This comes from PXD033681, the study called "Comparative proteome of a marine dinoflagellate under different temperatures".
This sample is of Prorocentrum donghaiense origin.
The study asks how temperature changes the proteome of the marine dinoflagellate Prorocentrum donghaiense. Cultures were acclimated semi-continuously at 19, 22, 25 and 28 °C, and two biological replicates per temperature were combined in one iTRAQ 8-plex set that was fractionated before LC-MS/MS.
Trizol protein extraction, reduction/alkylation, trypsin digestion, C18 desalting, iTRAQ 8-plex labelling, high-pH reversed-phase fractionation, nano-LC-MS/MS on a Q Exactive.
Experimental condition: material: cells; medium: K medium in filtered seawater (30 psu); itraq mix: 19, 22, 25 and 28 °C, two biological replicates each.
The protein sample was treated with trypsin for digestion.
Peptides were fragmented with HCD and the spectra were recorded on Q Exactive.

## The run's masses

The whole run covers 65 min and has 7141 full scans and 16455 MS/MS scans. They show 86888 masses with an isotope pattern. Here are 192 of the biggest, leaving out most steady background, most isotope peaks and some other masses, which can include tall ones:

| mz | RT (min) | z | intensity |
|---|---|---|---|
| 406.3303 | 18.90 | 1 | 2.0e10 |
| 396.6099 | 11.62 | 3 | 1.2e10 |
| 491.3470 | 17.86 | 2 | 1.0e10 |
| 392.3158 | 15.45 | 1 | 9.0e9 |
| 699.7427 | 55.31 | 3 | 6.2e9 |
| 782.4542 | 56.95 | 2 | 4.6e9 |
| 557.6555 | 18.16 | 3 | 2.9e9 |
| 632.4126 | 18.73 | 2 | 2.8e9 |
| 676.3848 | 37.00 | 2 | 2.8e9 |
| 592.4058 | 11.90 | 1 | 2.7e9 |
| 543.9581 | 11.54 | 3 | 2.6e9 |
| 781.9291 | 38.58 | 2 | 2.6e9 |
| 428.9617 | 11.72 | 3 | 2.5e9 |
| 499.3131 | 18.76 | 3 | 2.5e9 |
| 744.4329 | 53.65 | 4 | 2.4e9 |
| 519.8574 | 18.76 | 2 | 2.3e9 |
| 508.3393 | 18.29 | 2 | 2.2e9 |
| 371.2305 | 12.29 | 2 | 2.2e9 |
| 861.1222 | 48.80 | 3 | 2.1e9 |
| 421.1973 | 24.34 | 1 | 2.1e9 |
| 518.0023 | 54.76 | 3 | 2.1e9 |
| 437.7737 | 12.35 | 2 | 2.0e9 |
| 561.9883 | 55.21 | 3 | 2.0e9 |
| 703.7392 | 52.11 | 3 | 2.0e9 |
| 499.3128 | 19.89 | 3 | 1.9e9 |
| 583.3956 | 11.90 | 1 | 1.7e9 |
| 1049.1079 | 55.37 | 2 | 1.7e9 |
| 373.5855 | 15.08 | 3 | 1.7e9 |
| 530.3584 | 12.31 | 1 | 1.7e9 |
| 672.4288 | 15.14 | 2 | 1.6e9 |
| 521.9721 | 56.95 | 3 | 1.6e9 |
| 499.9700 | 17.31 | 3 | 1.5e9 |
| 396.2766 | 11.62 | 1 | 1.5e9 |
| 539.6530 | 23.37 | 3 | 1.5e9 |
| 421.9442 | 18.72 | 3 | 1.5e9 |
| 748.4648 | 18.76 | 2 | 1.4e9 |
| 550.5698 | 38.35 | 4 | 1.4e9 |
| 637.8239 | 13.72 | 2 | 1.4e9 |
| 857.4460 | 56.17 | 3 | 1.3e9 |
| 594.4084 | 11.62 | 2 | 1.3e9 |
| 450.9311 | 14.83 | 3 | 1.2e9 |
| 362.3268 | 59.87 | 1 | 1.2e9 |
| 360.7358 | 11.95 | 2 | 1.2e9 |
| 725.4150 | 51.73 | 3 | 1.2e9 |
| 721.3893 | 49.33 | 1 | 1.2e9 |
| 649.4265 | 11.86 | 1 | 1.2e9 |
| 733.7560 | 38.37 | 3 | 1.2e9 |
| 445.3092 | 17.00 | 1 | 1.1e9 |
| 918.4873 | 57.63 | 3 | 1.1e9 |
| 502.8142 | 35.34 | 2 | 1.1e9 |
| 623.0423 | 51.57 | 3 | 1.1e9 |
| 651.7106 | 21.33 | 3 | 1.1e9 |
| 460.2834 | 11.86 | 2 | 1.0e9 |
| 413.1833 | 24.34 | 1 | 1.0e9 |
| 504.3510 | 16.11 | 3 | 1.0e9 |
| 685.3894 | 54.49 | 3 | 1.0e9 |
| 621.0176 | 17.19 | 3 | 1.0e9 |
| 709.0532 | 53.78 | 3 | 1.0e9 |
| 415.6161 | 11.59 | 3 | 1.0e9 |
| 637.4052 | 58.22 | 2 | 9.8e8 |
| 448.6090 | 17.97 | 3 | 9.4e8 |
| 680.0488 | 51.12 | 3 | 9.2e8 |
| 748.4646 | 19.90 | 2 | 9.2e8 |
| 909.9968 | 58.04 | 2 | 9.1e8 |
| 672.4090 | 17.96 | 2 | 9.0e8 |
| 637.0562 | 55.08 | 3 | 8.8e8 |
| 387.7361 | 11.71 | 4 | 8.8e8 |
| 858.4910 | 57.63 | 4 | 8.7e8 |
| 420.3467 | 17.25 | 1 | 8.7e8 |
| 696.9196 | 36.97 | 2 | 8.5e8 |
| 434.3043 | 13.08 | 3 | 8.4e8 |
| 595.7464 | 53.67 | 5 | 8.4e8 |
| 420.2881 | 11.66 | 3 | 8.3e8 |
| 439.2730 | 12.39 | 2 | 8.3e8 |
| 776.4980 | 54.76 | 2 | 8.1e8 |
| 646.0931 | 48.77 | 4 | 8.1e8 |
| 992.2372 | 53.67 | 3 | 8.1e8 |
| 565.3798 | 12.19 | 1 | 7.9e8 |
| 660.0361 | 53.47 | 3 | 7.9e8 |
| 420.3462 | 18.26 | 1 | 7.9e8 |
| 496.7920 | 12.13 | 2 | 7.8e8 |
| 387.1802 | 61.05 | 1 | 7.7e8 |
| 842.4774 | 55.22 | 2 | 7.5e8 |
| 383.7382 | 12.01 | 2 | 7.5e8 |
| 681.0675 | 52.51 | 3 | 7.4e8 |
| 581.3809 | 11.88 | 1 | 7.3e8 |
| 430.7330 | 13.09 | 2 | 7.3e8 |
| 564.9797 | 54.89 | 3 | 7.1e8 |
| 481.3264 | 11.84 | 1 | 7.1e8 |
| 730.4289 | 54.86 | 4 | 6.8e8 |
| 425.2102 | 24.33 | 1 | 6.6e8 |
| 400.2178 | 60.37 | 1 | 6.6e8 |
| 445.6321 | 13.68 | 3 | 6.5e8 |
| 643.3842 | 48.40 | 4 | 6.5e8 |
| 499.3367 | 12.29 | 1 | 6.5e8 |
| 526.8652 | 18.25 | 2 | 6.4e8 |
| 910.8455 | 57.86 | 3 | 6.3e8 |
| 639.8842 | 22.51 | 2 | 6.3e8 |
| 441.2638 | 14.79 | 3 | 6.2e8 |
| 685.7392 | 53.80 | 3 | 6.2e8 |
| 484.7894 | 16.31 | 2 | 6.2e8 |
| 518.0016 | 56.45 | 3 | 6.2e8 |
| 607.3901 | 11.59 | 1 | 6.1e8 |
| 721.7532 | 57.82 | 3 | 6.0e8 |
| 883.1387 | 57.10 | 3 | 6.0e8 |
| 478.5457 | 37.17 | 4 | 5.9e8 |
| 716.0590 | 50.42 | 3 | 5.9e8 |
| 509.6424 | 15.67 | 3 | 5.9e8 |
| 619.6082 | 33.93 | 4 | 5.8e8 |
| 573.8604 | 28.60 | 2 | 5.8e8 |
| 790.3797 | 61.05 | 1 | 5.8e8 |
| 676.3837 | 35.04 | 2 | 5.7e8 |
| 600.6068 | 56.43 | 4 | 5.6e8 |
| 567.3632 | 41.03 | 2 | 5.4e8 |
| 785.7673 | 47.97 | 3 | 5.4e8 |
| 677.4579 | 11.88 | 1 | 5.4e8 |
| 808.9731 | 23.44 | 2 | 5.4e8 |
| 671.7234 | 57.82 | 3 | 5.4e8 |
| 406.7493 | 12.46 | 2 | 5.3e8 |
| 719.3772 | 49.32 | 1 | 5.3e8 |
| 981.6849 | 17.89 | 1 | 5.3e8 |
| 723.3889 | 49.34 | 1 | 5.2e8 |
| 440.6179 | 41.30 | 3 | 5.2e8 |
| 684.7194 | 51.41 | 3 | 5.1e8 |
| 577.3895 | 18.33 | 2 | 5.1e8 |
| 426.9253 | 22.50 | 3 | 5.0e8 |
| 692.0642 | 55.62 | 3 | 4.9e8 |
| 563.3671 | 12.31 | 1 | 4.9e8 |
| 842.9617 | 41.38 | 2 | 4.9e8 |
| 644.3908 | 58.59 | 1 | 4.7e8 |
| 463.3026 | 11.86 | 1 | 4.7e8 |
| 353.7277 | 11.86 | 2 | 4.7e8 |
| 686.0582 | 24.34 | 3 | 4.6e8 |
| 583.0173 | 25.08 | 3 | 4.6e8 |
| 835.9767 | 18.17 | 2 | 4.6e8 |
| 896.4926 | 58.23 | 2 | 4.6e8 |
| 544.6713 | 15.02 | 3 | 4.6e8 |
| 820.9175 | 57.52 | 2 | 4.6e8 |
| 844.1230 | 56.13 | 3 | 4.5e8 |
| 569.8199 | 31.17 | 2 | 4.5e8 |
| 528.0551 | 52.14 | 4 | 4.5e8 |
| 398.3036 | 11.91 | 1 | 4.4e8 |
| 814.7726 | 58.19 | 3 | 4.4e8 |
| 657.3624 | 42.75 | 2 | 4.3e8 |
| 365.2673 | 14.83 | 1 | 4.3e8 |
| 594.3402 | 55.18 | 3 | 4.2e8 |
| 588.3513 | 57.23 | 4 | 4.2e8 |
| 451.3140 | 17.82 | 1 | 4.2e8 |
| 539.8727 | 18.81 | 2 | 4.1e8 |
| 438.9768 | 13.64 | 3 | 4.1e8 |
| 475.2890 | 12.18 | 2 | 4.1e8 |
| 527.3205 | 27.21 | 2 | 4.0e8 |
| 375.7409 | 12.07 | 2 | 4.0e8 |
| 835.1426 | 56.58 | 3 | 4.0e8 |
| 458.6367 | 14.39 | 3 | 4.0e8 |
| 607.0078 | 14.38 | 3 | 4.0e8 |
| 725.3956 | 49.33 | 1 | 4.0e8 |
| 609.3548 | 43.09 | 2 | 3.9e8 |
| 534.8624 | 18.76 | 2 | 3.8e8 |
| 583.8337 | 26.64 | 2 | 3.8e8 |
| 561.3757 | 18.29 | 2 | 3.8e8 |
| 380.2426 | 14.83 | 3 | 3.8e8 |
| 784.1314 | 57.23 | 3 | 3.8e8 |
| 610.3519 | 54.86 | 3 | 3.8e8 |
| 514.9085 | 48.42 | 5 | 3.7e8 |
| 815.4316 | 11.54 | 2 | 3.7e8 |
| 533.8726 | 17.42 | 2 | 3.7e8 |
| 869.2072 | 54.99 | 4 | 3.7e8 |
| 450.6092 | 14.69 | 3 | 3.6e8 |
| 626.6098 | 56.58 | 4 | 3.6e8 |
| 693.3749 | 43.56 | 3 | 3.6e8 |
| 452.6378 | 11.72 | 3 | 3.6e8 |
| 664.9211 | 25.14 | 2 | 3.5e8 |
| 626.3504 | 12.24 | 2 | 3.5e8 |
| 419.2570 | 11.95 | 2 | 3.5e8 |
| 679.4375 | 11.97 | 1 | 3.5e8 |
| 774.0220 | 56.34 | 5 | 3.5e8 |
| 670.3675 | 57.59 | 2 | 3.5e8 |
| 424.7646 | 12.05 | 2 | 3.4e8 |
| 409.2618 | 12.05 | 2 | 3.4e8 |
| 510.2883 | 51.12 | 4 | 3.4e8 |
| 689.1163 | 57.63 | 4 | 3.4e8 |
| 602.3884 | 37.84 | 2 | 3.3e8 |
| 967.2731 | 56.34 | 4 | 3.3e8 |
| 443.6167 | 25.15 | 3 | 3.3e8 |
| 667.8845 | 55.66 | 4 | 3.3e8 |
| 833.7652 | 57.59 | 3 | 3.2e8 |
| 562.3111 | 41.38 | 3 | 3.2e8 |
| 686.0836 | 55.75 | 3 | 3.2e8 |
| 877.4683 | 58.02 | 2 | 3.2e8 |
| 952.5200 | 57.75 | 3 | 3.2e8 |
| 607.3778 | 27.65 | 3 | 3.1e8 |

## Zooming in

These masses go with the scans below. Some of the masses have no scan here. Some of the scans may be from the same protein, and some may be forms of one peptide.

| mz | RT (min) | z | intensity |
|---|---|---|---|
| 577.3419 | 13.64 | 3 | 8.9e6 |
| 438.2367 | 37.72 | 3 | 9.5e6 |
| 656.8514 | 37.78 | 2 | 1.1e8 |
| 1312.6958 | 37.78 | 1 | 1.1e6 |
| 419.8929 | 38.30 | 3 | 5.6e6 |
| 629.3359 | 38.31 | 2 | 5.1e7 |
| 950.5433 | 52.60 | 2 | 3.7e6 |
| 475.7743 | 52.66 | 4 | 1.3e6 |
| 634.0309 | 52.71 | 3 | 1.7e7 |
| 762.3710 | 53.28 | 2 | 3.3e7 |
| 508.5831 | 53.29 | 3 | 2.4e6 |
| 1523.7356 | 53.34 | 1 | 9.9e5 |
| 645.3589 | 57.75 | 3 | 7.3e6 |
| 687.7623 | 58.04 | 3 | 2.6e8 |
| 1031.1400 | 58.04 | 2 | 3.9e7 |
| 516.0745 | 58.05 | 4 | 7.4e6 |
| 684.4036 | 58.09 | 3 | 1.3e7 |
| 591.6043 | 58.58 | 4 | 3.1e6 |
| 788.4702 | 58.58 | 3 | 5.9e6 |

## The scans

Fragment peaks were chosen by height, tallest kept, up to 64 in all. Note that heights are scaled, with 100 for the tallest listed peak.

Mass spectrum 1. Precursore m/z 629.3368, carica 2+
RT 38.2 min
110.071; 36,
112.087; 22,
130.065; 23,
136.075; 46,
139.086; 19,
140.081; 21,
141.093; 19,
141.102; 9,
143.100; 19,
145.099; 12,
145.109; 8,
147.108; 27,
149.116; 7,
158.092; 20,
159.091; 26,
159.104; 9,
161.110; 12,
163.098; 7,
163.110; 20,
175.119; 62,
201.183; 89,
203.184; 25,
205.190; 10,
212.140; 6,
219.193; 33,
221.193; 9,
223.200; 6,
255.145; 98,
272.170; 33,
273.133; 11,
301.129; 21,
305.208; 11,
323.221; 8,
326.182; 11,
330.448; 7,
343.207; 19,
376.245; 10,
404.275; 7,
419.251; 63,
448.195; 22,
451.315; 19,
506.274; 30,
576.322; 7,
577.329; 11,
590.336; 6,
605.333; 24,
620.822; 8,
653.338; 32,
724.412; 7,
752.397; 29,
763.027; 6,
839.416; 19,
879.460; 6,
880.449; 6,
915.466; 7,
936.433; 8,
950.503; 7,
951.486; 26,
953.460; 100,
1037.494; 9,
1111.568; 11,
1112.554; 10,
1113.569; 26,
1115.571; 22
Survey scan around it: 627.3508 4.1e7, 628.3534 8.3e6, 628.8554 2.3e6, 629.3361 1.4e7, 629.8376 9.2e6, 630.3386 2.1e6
Leading candidate: [iTRAQ8plex]-NWFYAPR
Confidence in the match: 0.99
From: EF-hand domain-containing protein (PCOR1329_LOCUS66578, A0ABN9WEH8, Prorocentrum cordatum)
Assignments: {"175.12": "y1 +R", "272.17": "y2 +P", "343.21": "y3 +A", "506.27": "y4 +Y", "653.34": "y5 +F", "839.42": "y6 +W", "419.25": "b1 +[iTRAQ8plex]-N", "605.33": "b2 +W", "752.40": "b3 +F", "915.47": "b4 +Y", "158.09": "y1-NH3", "255.15": "y2-NH3", "326.18": "y3-NH3", "577.33": "a2", "724.41": "a3", "620.82": "p-NH3^2", "112.09": "R-NH3 immonium", "136.08": "Y immonium", "159.09": "W immonium"}

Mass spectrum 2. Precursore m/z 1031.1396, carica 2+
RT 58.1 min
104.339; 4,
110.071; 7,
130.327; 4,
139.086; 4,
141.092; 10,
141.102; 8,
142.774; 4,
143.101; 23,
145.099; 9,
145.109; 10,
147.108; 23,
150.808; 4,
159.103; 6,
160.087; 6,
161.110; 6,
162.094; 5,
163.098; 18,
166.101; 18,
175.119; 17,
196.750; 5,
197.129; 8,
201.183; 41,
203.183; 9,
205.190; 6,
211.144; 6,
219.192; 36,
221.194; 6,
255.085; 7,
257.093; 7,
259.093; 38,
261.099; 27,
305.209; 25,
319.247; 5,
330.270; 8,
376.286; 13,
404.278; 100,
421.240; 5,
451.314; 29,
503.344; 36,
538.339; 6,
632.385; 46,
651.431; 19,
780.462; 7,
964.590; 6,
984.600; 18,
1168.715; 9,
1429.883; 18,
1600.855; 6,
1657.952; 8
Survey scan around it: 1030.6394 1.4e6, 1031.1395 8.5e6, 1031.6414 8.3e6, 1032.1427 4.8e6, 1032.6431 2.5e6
Leading candidate: [iTRAQ8plex]-VVEPLAAIALELSK[iTRAQ8plex]
Confidence in the match: 0.99
From: Uncharacterized protein (PCOR1329_LOCUS40344, A0ABN9TLZ2, Prorocentrum cordatum)
Assignments: {"451.31": "y1 +K[iTRAQ8plex]", "538.34": "y2 +S", "651.43": "y3 +L", "780.46": "y4 +E", "964.59": "y6 +AL", "1429.88": "y11", "404.28": "b1 +[iTRAQ8plex]-V", "503.34": "b2 +V", "632.39": "b3 +E", "984.60": "b7", "1168.72": "b9 +IA", "376.29": "a1", "211.14": "internal PL", "305.21": "tag ion"}

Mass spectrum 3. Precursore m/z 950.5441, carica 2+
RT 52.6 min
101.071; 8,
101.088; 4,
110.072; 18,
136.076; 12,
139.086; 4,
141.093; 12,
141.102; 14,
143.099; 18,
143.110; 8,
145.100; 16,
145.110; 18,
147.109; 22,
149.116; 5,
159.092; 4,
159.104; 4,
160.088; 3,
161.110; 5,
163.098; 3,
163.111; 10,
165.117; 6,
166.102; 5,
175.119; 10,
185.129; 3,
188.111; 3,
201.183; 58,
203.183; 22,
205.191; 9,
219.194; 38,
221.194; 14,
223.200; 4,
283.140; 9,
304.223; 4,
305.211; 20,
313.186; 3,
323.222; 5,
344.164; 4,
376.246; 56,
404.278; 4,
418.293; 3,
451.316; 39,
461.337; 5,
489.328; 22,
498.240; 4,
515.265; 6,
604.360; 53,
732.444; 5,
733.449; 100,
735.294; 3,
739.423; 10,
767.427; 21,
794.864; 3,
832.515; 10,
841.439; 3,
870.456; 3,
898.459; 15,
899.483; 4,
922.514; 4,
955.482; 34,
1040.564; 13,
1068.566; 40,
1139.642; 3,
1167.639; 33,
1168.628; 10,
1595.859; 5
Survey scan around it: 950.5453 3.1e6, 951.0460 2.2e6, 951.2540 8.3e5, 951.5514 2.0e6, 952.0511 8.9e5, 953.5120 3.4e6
Leading candidate: [iTRAQ8plex]-ALDYMGLVPGQK[iTRAQ8plex]
Confidence in the match: 0.99
From: 3-isopropylmalate dehydratase (PCOR1329_LOCUS74513, A0ABN9X8V7, Prorocentrum cordatum)
Assignments: {"451.32": "y1 +K[iTRAQ8plex]", "733.45": "y4 +PGQ", "832.52": "y5 +V", "376.25": "b1 +[iTRAQ8plex]-A", "489.33": "b2 +L", "604.36": "b3 +D", "767.43": "b4 +Y", "898.46": "b5 +M", "955.48": "b6 +G", "1068.57": "b7 +L", "1167.64": "b8 +V", "461.34": "a2", "739.42": "a4", "1040.56": "a7", "1139.64": "a8", "283.14": "internal PGQ", "101.07": "Q immonium", "136.08": "Y immonium", "305.21": "tag ion"}

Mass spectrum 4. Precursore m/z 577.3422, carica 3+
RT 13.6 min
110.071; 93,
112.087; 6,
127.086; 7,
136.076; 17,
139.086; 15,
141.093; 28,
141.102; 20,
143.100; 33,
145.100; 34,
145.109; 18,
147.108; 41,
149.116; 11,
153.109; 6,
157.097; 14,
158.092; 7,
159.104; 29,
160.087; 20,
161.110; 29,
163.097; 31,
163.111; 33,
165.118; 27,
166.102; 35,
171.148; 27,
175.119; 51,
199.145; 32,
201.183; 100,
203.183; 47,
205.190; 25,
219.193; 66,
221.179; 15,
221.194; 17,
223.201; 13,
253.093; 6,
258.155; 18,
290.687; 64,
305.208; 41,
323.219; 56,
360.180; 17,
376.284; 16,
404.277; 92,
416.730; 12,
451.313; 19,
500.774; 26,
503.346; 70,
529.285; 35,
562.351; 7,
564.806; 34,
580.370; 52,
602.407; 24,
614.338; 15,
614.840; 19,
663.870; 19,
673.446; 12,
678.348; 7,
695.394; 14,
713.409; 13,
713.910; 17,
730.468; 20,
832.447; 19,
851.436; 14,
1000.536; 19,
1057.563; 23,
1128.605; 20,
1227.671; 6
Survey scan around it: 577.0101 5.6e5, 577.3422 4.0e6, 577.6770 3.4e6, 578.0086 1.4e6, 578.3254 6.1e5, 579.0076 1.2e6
Leading candidate: [iTRAQ8plex]-VVVARGGQIELER
Confidence in the match: 0.25
Next best: another sequence or form 0.75
From: C2 domain-containing protein (PCOR1329_LOCUS72192, A0ABN9X3D1, Prorocentrum cordatum), if the peptide is right
Assignments: {"175.12": "y1 +R", "1057.56": "y9", "529.29": "y9^2", "1128.61": "y10 +A", "564.81": "y10^2", "1227.67": "y11 +V", "614.34": "y11^2", "663.87": "y12^2 +V", "404.28": "b1 +[iTRAQ8plex]-V", "503.35": "b2 +V", "602.41": "b3 +V", "673.45": "b4 +A", "158.09": "y1-NH3", "376.28": "a1", "112.09": "R-NH3 immonium", "305.21": "tag ion", "614.84": "y11^2 iso1"}

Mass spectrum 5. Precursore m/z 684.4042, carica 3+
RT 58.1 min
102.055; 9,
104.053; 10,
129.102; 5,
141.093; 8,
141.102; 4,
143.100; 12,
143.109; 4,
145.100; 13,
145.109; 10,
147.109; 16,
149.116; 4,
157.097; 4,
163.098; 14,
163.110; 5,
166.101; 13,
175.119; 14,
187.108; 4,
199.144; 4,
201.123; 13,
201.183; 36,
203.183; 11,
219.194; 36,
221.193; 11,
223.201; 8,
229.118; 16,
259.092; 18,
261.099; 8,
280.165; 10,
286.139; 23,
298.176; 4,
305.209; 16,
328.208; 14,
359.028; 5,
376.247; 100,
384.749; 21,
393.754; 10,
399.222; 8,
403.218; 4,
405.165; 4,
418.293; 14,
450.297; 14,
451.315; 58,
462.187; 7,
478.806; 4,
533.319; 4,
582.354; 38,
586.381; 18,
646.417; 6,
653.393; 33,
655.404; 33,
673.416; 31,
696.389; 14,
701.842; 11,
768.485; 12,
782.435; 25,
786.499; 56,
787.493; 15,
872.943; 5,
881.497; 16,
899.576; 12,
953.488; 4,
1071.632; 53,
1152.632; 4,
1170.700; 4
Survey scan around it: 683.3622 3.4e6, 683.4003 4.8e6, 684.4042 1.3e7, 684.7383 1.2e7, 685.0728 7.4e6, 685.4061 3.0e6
Leading candidate: [iTRAQ8plex]-APLSLLGDVVEAMK[iTRAQ8plex]
Confidence in the match: 0.99
From: N-acetyltransferase domain-containing protein (PCOR1329_LOCUS68551, A0ABN9WQI8, Prorocentrum cordatum)
Assignments: {"451.32": "y1 +K[iTRAQ8plex]", "582.35": "y2 +M", "653.39": "y3 +A", "782.44": "y4 +E", "881.50": "y5 +V", "1152.63": "y8 +GDV", "376.25": "b1 +[iTRAQ8plex]-A", "586.38": "b3 +PL", "673.42": "b4 +S", "786.50": "b5 +L", "899.58": "b6 +L", "1071.63": "b8 +GD", "1170.70": "b9 +V", "655.40": "b4-H2O", "768.49": "b5-H2O", "199.14": "internal VV", "201.12": "internal LS", "229.12": "internal VE", "280.17": "internal PLS-H2O", "286.14": "internal LGD", "298.18": "internal PLS", "399.22": "internal LLGD", "102.06": "E immonium", "104.05": "M immonium", "305.21": "tag ion"}

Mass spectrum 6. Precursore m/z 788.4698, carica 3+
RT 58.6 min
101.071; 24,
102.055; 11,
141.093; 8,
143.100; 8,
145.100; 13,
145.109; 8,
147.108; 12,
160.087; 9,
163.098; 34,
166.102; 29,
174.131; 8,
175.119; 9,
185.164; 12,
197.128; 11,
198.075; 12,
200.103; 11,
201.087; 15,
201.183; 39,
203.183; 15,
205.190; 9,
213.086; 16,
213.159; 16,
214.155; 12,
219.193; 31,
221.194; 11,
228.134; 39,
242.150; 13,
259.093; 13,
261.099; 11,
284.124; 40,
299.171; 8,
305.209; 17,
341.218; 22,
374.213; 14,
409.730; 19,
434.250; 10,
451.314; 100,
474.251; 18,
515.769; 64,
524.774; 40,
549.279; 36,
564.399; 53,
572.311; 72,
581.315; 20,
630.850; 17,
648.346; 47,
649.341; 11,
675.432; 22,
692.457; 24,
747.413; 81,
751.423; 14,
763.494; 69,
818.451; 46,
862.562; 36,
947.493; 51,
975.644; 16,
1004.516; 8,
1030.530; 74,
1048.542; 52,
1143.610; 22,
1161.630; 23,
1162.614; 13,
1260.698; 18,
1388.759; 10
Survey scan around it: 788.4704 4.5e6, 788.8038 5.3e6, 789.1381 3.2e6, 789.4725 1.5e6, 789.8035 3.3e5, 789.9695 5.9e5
Leading candidate: [iTRAQ8plex]-EDIVAETVVQLVAQLK[iTRAQ8plex]
Confidence in the match: 0.95
From: MIF4G domain-containing protein (PCOR1329_LOCUS31769, A0ABN9SQW4, Prorocentrum cordatum)
Assignments: {"451.31": "y1 +K[iTRAQ8plex]", "564.40": "y2 +L", "692.46": "y3 +Q", "763.49": "y4 +A", "862.56": "y5 +V", "975.64": "y6 +L", "434.25": "b1 +[iTRAQ8plex]-E", "549.28": "b2 +D", "1161.63": "b8", "1260.70": "b9 +V", "1388.76": "b10 +Q", "675.43": "y3-NH3", "1143.61": "b8-H2O", "299.17": "internal VAQ", "341.22": "internal VQL", "101.07": "Q immonium", "102.06": "E immonium", "305.21": "tag ion"}

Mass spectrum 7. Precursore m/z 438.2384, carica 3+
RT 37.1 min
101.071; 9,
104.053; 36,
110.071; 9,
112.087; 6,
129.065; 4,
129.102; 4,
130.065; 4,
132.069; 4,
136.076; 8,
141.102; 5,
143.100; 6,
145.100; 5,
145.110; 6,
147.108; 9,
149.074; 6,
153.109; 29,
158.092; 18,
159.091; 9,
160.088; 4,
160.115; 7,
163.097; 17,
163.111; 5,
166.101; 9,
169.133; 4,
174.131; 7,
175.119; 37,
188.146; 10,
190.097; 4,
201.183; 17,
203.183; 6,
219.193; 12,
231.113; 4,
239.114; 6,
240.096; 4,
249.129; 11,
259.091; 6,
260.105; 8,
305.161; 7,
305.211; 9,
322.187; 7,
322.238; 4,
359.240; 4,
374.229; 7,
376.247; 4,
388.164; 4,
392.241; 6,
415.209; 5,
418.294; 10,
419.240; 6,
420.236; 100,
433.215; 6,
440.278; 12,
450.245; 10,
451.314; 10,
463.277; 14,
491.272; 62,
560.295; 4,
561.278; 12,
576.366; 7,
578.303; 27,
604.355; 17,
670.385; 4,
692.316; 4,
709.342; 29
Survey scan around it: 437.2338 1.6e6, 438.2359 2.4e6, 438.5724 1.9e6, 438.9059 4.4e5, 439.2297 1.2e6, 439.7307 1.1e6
Leading candidate: [iTRAQ8plex]-DAIMQQFR
Confidence in the match: 0.99
From: RNA helicase (PCOR1329_LOCUS12242, A0ABN9QKQ3, Prorocentrum cordatum)
Assignments: {"175.12": "y1 +R", "322.19": "y2 +F", "450.25": "y3 +Q", "578.30": "y4 +Q", "709.34": "y5 +M", "420.24": "b1 +[iTRAQ8plex]-D", "491.27": "b2 +A", "604.36": "b3 +I", "158.09": "y1-NH3", "305.16": "y2-NH3", "433.22": "y3-NH3", "560.30": "y4-H2O", "561.28": "y4-NH3", "692.32": "y5-NH3", "392.24": "a1", "463.28": "a2", "576.37": "a3", "260.11": "internal MQ", "388.16": "internal MQQ", "101.07": "Q immonium", "104.05": "M immonium", "112.09": "R-NH3 immonium", "305.21": "tag ion"}

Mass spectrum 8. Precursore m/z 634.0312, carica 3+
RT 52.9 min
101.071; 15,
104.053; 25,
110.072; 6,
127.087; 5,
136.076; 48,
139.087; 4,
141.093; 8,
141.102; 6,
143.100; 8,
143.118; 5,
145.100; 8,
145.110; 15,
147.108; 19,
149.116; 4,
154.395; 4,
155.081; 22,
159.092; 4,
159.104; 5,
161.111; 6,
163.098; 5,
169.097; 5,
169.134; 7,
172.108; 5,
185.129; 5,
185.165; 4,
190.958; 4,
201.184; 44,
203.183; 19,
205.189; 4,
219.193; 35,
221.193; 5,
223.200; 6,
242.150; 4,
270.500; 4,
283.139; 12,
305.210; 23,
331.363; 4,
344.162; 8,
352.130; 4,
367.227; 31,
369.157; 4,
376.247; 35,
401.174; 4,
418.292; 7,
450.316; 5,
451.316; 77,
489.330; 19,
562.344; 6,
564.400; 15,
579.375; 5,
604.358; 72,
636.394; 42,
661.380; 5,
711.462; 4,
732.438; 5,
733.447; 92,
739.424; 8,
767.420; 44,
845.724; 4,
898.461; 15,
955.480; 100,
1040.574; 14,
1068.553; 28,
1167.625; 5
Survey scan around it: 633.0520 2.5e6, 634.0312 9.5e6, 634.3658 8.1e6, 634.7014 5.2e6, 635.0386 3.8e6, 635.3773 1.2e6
The same neutral mass as scan 3, in a different charge state and at about the same time. Shared peaks include scan 3's b2, b3, b4, b5, b6, b8, y1 and y4.
Leading candidate: [iTRAQ8plex]-ALDYMGLVPGQK[iTRAQ8plex]
Confidence in the match: 0.99
From: 3-isopropylmalate dehydratase (PCOR1329_LOCUS74513, A0ABN9X8V7, Prorocentrum cordatum)
Assignments: {"451.32": "y1 +K[iTRAQ8plex]", "579.38": "y2 +Q", "636.39": "y3 +G", "733.45": "y4 +P", "367.23": "y4^2", "376.25": "b1 +[iTRAQ8plex]-A", "489.33": "b2 +L", "604.36": "b3 +D", "767.42": "b4 +Y", "898.46": "b5 +M", "955.48": "b6 +G", "1167.63": "b8 +LV", "562.34": "y2-NH3", "739.42": "a4", "127.09": "internal PG-CO", "155.08": "internal PG", "283.14": "internal PGQ", "352.13": "internal YMG", "101.07": "Q immonium", "104.05": "M immonium", "136.08": "Y immonium", "305.21": "tag ion"}

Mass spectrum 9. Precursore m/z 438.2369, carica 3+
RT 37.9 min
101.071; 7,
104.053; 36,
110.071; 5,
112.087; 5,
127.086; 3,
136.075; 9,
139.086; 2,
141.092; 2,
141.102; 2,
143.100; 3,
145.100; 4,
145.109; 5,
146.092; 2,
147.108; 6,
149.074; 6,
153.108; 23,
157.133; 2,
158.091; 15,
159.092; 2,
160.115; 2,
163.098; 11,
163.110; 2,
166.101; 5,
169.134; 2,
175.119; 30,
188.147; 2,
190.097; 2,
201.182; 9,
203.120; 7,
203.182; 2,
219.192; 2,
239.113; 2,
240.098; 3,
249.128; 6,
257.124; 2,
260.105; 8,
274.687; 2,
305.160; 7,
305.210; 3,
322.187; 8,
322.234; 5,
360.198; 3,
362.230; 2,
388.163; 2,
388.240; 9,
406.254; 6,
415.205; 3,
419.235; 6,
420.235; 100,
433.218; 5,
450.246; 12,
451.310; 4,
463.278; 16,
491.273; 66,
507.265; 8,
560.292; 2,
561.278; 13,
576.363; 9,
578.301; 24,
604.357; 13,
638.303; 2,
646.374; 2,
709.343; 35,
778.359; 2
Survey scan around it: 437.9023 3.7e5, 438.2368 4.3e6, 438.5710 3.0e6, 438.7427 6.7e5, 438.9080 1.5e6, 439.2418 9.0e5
Same precursor as scan 7. Shared peaks include scan 7's b1, b2, b3, y1, y2, y3, y4 and y5.
Leading candidate: [iTRAQ8plex]-DAIMQQFR
Confidence in the match: 0.99
From: RNA helicase (PCOR1329_LOCUS12242, A0ABN9QKQ3, Prorocentrum cordatum)
Assignments: {"175.12": "y1 +R", "322.19": "y2 +F", "450.25": "y3 +Q", "578.30": "y4 +Q", "709.34": "y5 +M", "420.24": "b1 +[iTRAQ8plex]-D", "491.27": "b2 +A", "604.36": "b3 +I", "158.09": "y1-NH3", "305.16": "y2-NH3", "433.22": "y3-NH3", "560.29": "y4-H2O", "561.28": "y4-NH3", "463.28": "a2", "576.36": "a3", "257.12": "internal QQ", "260.11": "internal MQ", "388.16": "internal MQQ", "101.07": "Q immonium", "104.05": "M immonium", "112.09": "R-NH3 immonium", "305.21": "tag ion"}

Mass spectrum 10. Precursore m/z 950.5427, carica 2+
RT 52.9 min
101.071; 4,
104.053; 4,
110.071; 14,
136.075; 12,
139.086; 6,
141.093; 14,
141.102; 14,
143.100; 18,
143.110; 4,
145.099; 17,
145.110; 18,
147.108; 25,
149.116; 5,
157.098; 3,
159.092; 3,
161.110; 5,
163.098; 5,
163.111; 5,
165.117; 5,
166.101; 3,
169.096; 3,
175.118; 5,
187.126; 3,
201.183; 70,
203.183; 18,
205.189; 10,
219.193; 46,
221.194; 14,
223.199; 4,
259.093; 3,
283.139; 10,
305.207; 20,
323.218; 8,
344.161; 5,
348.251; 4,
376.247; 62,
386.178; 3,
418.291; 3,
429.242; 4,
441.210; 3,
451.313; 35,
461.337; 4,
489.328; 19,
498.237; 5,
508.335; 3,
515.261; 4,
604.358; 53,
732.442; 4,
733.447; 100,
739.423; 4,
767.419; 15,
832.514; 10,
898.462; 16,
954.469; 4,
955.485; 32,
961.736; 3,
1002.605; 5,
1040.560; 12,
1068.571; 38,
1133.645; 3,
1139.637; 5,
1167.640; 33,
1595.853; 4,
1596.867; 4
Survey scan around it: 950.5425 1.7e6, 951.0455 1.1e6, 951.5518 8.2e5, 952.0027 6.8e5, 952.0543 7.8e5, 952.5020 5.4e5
The same neutral mass as scan 8, in a different charge state and at about the same time. The peaks in common include that scan's b2, b3, b4, b5, b6, b8, y1 and y4.
Leading candidate: [iTRAQ8plex]-ALDYMGLVPGQK[iTRAQ8plex]
Confidence in the match: 0.99
From: 3-isopropylmalate dehydratase (PCOR1329_LOCUS74513, A0ABN9X8V7, Prorocentrum cordatum)
Assignments: {"451.31": "y1 +K[iTRAQ8plex]", "733.45": "y4 +PGQ", "832.51": "y5 +V", "1002.61": "y7 +GL", "1133.65": "y8 +M", "376.25": "b1 +[iTRAQ8plex]-A", "489.33": "b2 +L", "604.36": "b3 +D", "767.42": "b4 +Y", "898.46": "b5 +M", "955.49": "b6 +G", "1068.57": "b7 +L", "1167.64": "b8 +V", "348.25": "a1", "461.34": "a2", "739.42": "a4", "1139.64": "a8", "283.14": "internal PGQ", "101.07": "Q immonium", "104.05": "M immonium", "136.08": "Y immonium"}

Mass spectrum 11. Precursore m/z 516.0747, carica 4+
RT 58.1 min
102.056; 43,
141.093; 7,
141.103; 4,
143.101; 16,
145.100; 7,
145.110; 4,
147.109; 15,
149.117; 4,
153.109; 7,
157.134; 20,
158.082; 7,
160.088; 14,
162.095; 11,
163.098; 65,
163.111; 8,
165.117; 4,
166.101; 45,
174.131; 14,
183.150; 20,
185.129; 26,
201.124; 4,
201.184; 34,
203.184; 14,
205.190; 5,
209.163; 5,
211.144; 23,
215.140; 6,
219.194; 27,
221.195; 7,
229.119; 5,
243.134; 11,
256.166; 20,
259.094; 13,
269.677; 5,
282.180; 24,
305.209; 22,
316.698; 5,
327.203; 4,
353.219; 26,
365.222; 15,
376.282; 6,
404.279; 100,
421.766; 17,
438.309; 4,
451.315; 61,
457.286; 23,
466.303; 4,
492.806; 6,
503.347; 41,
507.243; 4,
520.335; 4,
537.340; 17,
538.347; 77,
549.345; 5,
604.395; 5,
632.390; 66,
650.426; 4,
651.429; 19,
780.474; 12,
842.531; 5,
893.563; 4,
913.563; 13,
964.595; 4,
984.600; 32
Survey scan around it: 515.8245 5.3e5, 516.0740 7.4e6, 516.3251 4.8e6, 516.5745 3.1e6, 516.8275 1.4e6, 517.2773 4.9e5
The same neutral mass as scan 2, in a different charge state and at about the same time. The peaks in common include that scan's b2, b3, b7, y1, y2, y3, y4 and y6.
Leading candidate: [iTRAQ8plex]-VVEPLAAIALELSK[iTRAQ8plex]
Confidence in the match: 0.99
From: Uncharacterized protein (PCOR1329_LOCUS40344, A0ABN9TLZ2, Prorocentrum cordatum)
Assignments: {"451.32": "y1 +K[iTRAQ8plex]", "538.35": "y2 +S", "269.68": "y2^2", "651.43": "y3 +L", "780.47": "y4 +E", "893.56": "y5 +L", "964.60": "y6 +A", "404.28": "b1 +[iTRAQ8plex]-V", "503.35": "b2 +V", "632.39": "b3 +E", "842.53": "b5 +PL", "913.56": "b6 +A", "984.60": "b7 +A", "520.34": "y2-H2O", "376.28": "a1", "604.40": "a3", "256.17": "internal LAA", "282.18": "internal PLA", "327.20": "internal AAIA", "353.22": "internal PLAA", "466.30": "internal PLAAI", "537.34": "internal PLAAIA", "102.06": "E immonium", "305.21": "tag ion"}

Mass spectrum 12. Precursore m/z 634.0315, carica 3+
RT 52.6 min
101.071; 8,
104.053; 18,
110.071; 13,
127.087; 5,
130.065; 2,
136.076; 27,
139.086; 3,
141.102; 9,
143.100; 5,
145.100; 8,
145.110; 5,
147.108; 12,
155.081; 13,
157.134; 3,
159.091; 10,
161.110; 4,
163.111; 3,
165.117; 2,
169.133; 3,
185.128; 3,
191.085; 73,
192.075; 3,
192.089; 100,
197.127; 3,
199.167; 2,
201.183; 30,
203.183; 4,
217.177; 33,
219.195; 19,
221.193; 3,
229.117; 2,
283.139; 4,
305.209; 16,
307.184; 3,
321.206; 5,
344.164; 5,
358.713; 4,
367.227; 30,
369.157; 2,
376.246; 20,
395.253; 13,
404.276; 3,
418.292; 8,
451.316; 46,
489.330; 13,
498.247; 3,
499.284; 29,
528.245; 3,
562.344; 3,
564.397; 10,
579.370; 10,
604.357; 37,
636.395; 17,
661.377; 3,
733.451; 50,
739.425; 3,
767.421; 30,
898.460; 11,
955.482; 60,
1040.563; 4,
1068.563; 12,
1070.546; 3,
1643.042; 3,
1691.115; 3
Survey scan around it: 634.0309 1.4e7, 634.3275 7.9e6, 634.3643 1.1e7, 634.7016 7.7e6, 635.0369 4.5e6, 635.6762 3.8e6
Same precursor as scan 8 and at about the same time. The peaks in common include scan 8's b4, b5, b6, y1, y2, y3, y4 and y4^2.
Leading candidate: [iTRAQ8plex]-ALDYMGLVPGQK[iTRAQ8plex]
Confidence in the match: 0.99
From: 3-isopropylmalate dehydratase (PCOR1329_LOCUS74513, A0ABN9X8V7, Prorocentrum cordatum)
Assignments: {"451.32": "y1 +K[iTRAQ8plex]", "579.37": "y2 +Q", "636.40": "y3 +G", "733.45": "y4 +P", "367.23": "y4^2", "376.25": "b1 +[iTRAQ8plex]-A", "489.33": "b2 +L", "604.36": "b3 +D", "767.42": "b4 +Y", "898.46": "b5 +M", "955.48": "b6 +G", "1068.56": "b7 +L", "562.34": "y2-NH3", "358.71": "y4-NH3^2", "739.43": "a4", "1040.56": "a7", "127.09": "internal PG-CO", "155.08": "internal PG", "169.13": "internal VP-CO", "197.13": "internal VP", "229.12": "internal LD", "283.14": "internal PGQ", "101.07": "Q immonium", "104.05": "M immonium", "136.08": "Y immonium", "305.21": "tag ion"}

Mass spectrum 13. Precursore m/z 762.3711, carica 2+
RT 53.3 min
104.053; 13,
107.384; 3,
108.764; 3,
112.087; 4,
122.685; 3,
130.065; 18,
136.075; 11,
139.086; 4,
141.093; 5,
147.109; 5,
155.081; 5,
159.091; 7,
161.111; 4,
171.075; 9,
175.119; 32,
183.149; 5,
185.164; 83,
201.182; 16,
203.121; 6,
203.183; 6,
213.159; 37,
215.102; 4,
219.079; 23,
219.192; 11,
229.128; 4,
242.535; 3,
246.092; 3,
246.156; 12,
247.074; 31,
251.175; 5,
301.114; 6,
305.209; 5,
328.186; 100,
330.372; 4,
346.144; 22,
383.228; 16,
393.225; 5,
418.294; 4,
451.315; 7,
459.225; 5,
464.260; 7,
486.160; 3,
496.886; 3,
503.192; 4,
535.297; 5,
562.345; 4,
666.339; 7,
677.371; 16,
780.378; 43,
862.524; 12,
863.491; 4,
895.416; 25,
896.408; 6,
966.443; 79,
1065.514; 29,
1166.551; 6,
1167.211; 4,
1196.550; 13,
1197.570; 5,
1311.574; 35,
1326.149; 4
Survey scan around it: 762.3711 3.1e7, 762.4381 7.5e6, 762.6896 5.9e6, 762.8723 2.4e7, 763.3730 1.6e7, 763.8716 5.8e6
Leading candidate: LVDMVADNMAAFAR
Confidence in the match: 0.99
From: Phosphoglycerate dehydrogenase (PCOR1329_LOCUS62763, A0ABN9VZZ8, Prorocentrum cordatum)
Assignments: {"175.12": "y1 +R", "246.16": "y2 +A", "393.23": "y3 +F", "464.26": "y4 +A", "535.30": "y5 +A", "666.34": "y6 +M", "780.38": "y7 +N", "895.42": "y8 +D", "966.44": "y9 +A", "1065.51": "y10 +V", "1196.55": "y11 +M", "1311.57": "y12 +D", "213.16": "b2 +LV", "328.19": "b3 +D", "459.23": "b4 +M", "229.13": "y2-NH3", "185.16": "a2", "215.10": "internal VD", "219.08": "internal DM-CO", "246.09": "internal NM", "247.07": "internal DM", "301.11": "internal ADN", "346.14": "internal VDM", "104.05": "M immonium", "112.09": "R-NH3 immonium"}

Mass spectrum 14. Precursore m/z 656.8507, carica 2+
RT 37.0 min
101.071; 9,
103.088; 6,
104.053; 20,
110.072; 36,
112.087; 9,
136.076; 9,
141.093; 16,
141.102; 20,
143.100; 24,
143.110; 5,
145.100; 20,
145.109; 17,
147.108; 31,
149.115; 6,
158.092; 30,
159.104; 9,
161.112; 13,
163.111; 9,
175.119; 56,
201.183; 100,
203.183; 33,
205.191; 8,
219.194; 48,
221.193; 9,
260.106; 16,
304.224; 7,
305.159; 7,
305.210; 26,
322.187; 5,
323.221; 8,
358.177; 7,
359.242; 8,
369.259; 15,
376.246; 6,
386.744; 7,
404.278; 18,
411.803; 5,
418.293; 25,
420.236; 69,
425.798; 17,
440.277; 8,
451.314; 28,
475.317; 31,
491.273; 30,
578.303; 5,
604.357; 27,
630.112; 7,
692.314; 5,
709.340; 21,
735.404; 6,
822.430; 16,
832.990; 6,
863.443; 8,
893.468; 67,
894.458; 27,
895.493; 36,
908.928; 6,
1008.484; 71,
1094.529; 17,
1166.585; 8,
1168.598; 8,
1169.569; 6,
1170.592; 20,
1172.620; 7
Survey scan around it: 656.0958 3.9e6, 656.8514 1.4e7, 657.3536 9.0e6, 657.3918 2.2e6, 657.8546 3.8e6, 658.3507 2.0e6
Same neutral mass as scan 9, at another charge. Recurring here: that scan's b1, b2, b3, y1, y2, y4 and y5.
Leading candidate: [iTRAQ8plex]-DAIMQQFR
Confidence in the match: 0.99
From: RNA helicase (PCOR1329_LOCUS12242, A0ABN9QKQ3, Prorocentrum cordatum)
Assignments: {"175.12": "y1 +R", "322.19": "y2 +F", "578.30": "y4 +QQ", "709.34": "y5 +M", "822.43": "y6 +I", "893.47": "y7 +A", "420.24": "b1 +[iTRAQ8plex]-D", "491.27": "b2 +A", "604.36": "b3 +I", "735.40": "b4 +M", "863.44": "b5 +Q", "158.09": "y1-NH3", "305.16": "y2-NH3", "692.31": "y5-NH3", "101.07": "Q immonium", "104.05": "M immonium", "112.09": "R-NH3 immonium", "305.21": "tag ion"}

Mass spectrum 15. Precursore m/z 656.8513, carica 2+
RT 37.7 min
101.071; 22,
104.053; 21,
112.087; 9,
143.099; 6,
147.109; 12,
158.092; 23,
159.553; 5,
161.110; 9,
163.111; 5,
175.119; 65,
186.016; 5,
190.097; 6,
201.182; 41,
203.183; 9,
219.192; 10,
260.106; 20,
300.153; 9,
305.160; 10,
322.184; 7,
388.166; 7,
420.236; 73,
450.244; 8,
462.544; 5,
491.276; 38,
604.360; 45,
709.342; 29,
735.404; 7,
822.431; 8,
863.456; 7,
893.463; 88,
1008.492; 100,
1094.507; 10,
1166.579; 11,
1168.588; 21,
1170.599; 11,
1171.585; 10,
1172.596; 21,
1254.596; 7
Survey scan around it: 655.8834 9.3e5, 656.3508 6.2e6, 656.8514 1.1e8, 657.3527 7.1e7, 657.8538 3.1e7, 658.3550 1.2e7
The same neutral mass as scan 9, in a different charge state and at about the same time. The peaks in common include that scan's b1, b2, b3, y1, y2, y3 and y5.
Leading candidate: [iTRAQ8plex]-DAIMQQFR
Confidence in the match: 0.99
From: RNA helicase (PCOR1329_LOCUS12242, A0ABN9QKQ3, Prorocentrum cordatum)
Assignments: {"175.12": "y1 +R", "322.18": "y2 +F", "450.24": "y3 +Q", "709.34": "y5 +MQ", "822.43": "y6 +I", "893.46": "y7 +A", "420.24": "b1 +[iTRAQ8plex]-D", "491.28": "b2 +A", "604.36": "b3 +I", "735.40": "b4 +M", "863.46": "b5 +Q", "158.09": "y1-NH3", "305.16": "y2-NH3", "260.11": "internal MQ", "388.17": "internal MQQ", "101.07": "Q immonium", "104.05": "M immonium", "112.09": "R-NH3 immonium"}

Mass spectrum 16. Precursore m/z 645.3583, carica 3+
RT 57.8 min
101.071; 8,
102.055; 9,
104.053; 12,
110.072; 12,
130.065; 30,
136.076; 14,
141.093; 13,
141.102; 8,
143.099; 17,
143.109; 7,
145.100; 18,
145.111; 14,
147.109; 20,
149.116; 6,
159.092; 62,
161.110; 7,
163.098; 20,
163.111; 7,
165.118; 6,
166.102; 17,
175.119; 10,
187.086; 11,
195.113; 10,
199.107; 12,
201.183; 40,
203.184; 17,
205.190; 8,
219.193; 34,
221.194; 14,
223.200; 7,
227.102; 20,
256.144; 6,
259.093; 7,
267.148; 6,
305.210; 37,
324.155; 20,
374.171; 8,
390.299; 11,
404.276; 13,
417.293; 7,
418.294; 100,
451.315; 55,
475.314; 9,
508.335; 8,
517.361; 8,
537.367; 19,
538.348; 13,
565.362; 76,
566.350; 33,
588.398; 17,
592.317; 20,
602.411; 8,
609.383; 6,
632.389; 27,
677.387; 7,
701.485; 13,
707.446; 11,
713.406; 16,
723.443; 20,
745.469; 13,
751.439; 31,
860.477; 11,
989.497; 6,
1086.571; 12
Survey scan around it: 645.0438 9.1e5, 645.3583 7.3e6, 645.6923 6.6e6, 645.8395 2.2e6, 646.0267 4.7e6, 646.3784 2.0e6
Leading candidate: [iTRAQ8plex]-IFWPPEFFDK[iTRAQ8plex]
Confidence in the match: 0.98
From: Protein kinase domain-containing protein (PCOR1329_LOCUS54399, A0ABN9V3S5, Prorocentrum cordatum)
Assignments: {"451.32": "y1 +K[iTRAQ8plex]", "713.41": "y3 +FD", "860.48": "y4 +F", "1086.57": "y6 +PE", "592.32": "y7^2 +P", "418.29": "b1 +[iTRAQ8plex]-I", "565.36": "b2 +F", "751.44": "b3 +W", "390.30": "a1", "537.37": "a2", "723.44": "a3", "195.11": "internal PP", "199.11": "internal PE-CO", "227.10": "internal PE", "324.16": "internal PPE", "374.17": "internal PEF", "102.06": "E immonium", "159.09": "W immonium", "305.21": "tag ion"}

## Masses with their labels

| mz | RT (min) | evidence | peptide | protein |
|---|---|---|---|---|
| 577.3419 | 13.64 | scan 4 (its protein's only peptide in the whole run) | [iTRAQ8plex]-VVVARGGQIELER (only a guess) | C2 domain-containing protein (A0ABN9X3D1), if the peptide is right (rests on one peptide) |
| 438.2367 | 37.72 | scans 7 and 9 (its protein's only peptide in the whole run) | [iTRAQ8plex]-DAIMQQFR | RNA helicase (A0ABN9QKQ3) (rests on one peptide) |
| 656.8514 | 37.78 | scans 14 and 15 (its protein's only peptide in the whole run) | [iTRAQ8plex]-DAIMQQFR | RNA helicase (A0ABN9QKQ3) (rests on one peptide) |
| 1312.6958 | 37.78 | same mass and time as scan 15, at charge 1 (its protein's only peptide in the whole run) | [iTRAQ8plex]-DAIMQQFR | RNA helicase (A0ABN9QKQ3) (rests on one peptide) |
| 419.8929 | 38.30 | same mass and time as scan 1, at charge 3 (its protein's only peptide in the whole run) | [iTRAQ8plex]-NWFYAPR | EF-hand domain-containing protein (A0ABN9WEH8) (rests on one peptide) |
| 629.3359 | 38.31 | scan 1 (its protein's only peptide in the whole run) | [iTRAQ8plex]-NWFYAPR | EF-hand domain-containing protein (A0ABN9WEH8) (rests on one peptide) |
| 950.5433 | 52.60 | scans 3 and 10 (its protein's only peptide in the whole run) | [iTRAQ8plex]-ALDYMGLVPGQK[iTRAQ8plex] | 3-isopropylmalate dehydratase (A0ABN9X8V7) (rests on one peptide) |
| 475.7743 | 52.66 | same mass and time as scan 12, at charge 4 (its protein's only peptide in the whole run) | [iTRAQ8plex]-ALDYMGLVPGQK[iTRAQ8plex] | 3-isopropylmalate dehydratase (A0ABN9X8V7) (rests on one peptide) |
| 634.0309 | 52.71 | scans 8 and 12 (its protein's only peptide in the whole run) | [iTRAQ8plex]-ALDYMGLVPGQK[iTRAQ8plex] | 3-isopropylmalate dehydratase (A0ABN9X8V7) (rests on one peptide) |
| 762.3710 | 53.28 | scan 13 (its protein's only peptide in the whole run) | LVDMVADNMAAFAR | Phosphoglycerate dehydrogenase (A0ABN9VZZ8) (rests on one peptide) |
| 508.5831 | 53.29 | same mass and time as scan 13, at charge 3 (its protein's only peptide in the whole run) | LVDMVADNMAAFAR | Phosphoglycerate dehydrogenase (A0ABN9VZZ8) (rests on one peptide) |
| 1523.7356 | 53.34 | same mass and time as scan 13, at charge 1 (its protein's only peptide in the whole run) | LVDMVADNMAAFAR | Phosphoglycerate dehydrogenase (A0ABN9VZZ8) (rests on one peptide) |
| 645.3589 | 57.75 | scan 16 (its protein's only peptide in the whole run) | [iTRAQ8plex]-IFWPPEFFDK[iTRAQ8plex] | Protein kinase domain-containing protein (A0ABN9V3S5) (rests on one peptide) |
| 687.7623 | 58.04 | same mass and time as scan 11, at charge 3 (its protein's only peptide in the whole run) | [iTRAQ8plex]-VVEPLAAIALELSK[iTRAQ8plex] | Uncharacterized protein (A0ABN9TLZ2) (rests on one peptide) |
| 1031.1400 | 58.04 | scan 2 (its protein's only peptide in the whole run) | [iTRAQ8plex]-VVEPLAAIALELSK[iTRAQ8plex] | Uncharacterized protein (A0ABN9TLZ2) (rests on one peptide) |
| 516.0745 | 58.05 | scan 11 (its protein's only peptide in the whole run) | [iTRAQ8plex]-VVEPLAAIALELSK[iTRAQ8plex] | Uncharacterized protein (A0ABN9TLZ2) (rests on one peptide) |
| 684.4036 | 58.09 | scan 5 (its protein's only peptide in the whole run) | [iTRAQ8plex]-APLSLLGDVVEAMK[iTRAQ8plex] | N-acetyltransferase domain-containing protein (A0ABN9WQI8) (rests on one peptide) |
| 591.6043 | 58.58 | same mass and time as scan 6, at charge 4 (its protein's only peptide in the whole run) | [iTRAQ8plex]-EDIVAETVVQLVAQLK[iTRAQ8plex] | MIF4G domain-containing protein (A0ABN9SQW4) (rests on one peptide) |
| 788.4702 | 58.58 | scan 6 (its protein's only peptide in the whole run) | [iTRAQ8plex]-EDIVAETVVQLVAQLK[iTRAQ8plex] | MIF4G domain-containing protein (A0ABN9SQW4) (rests on one peptide) |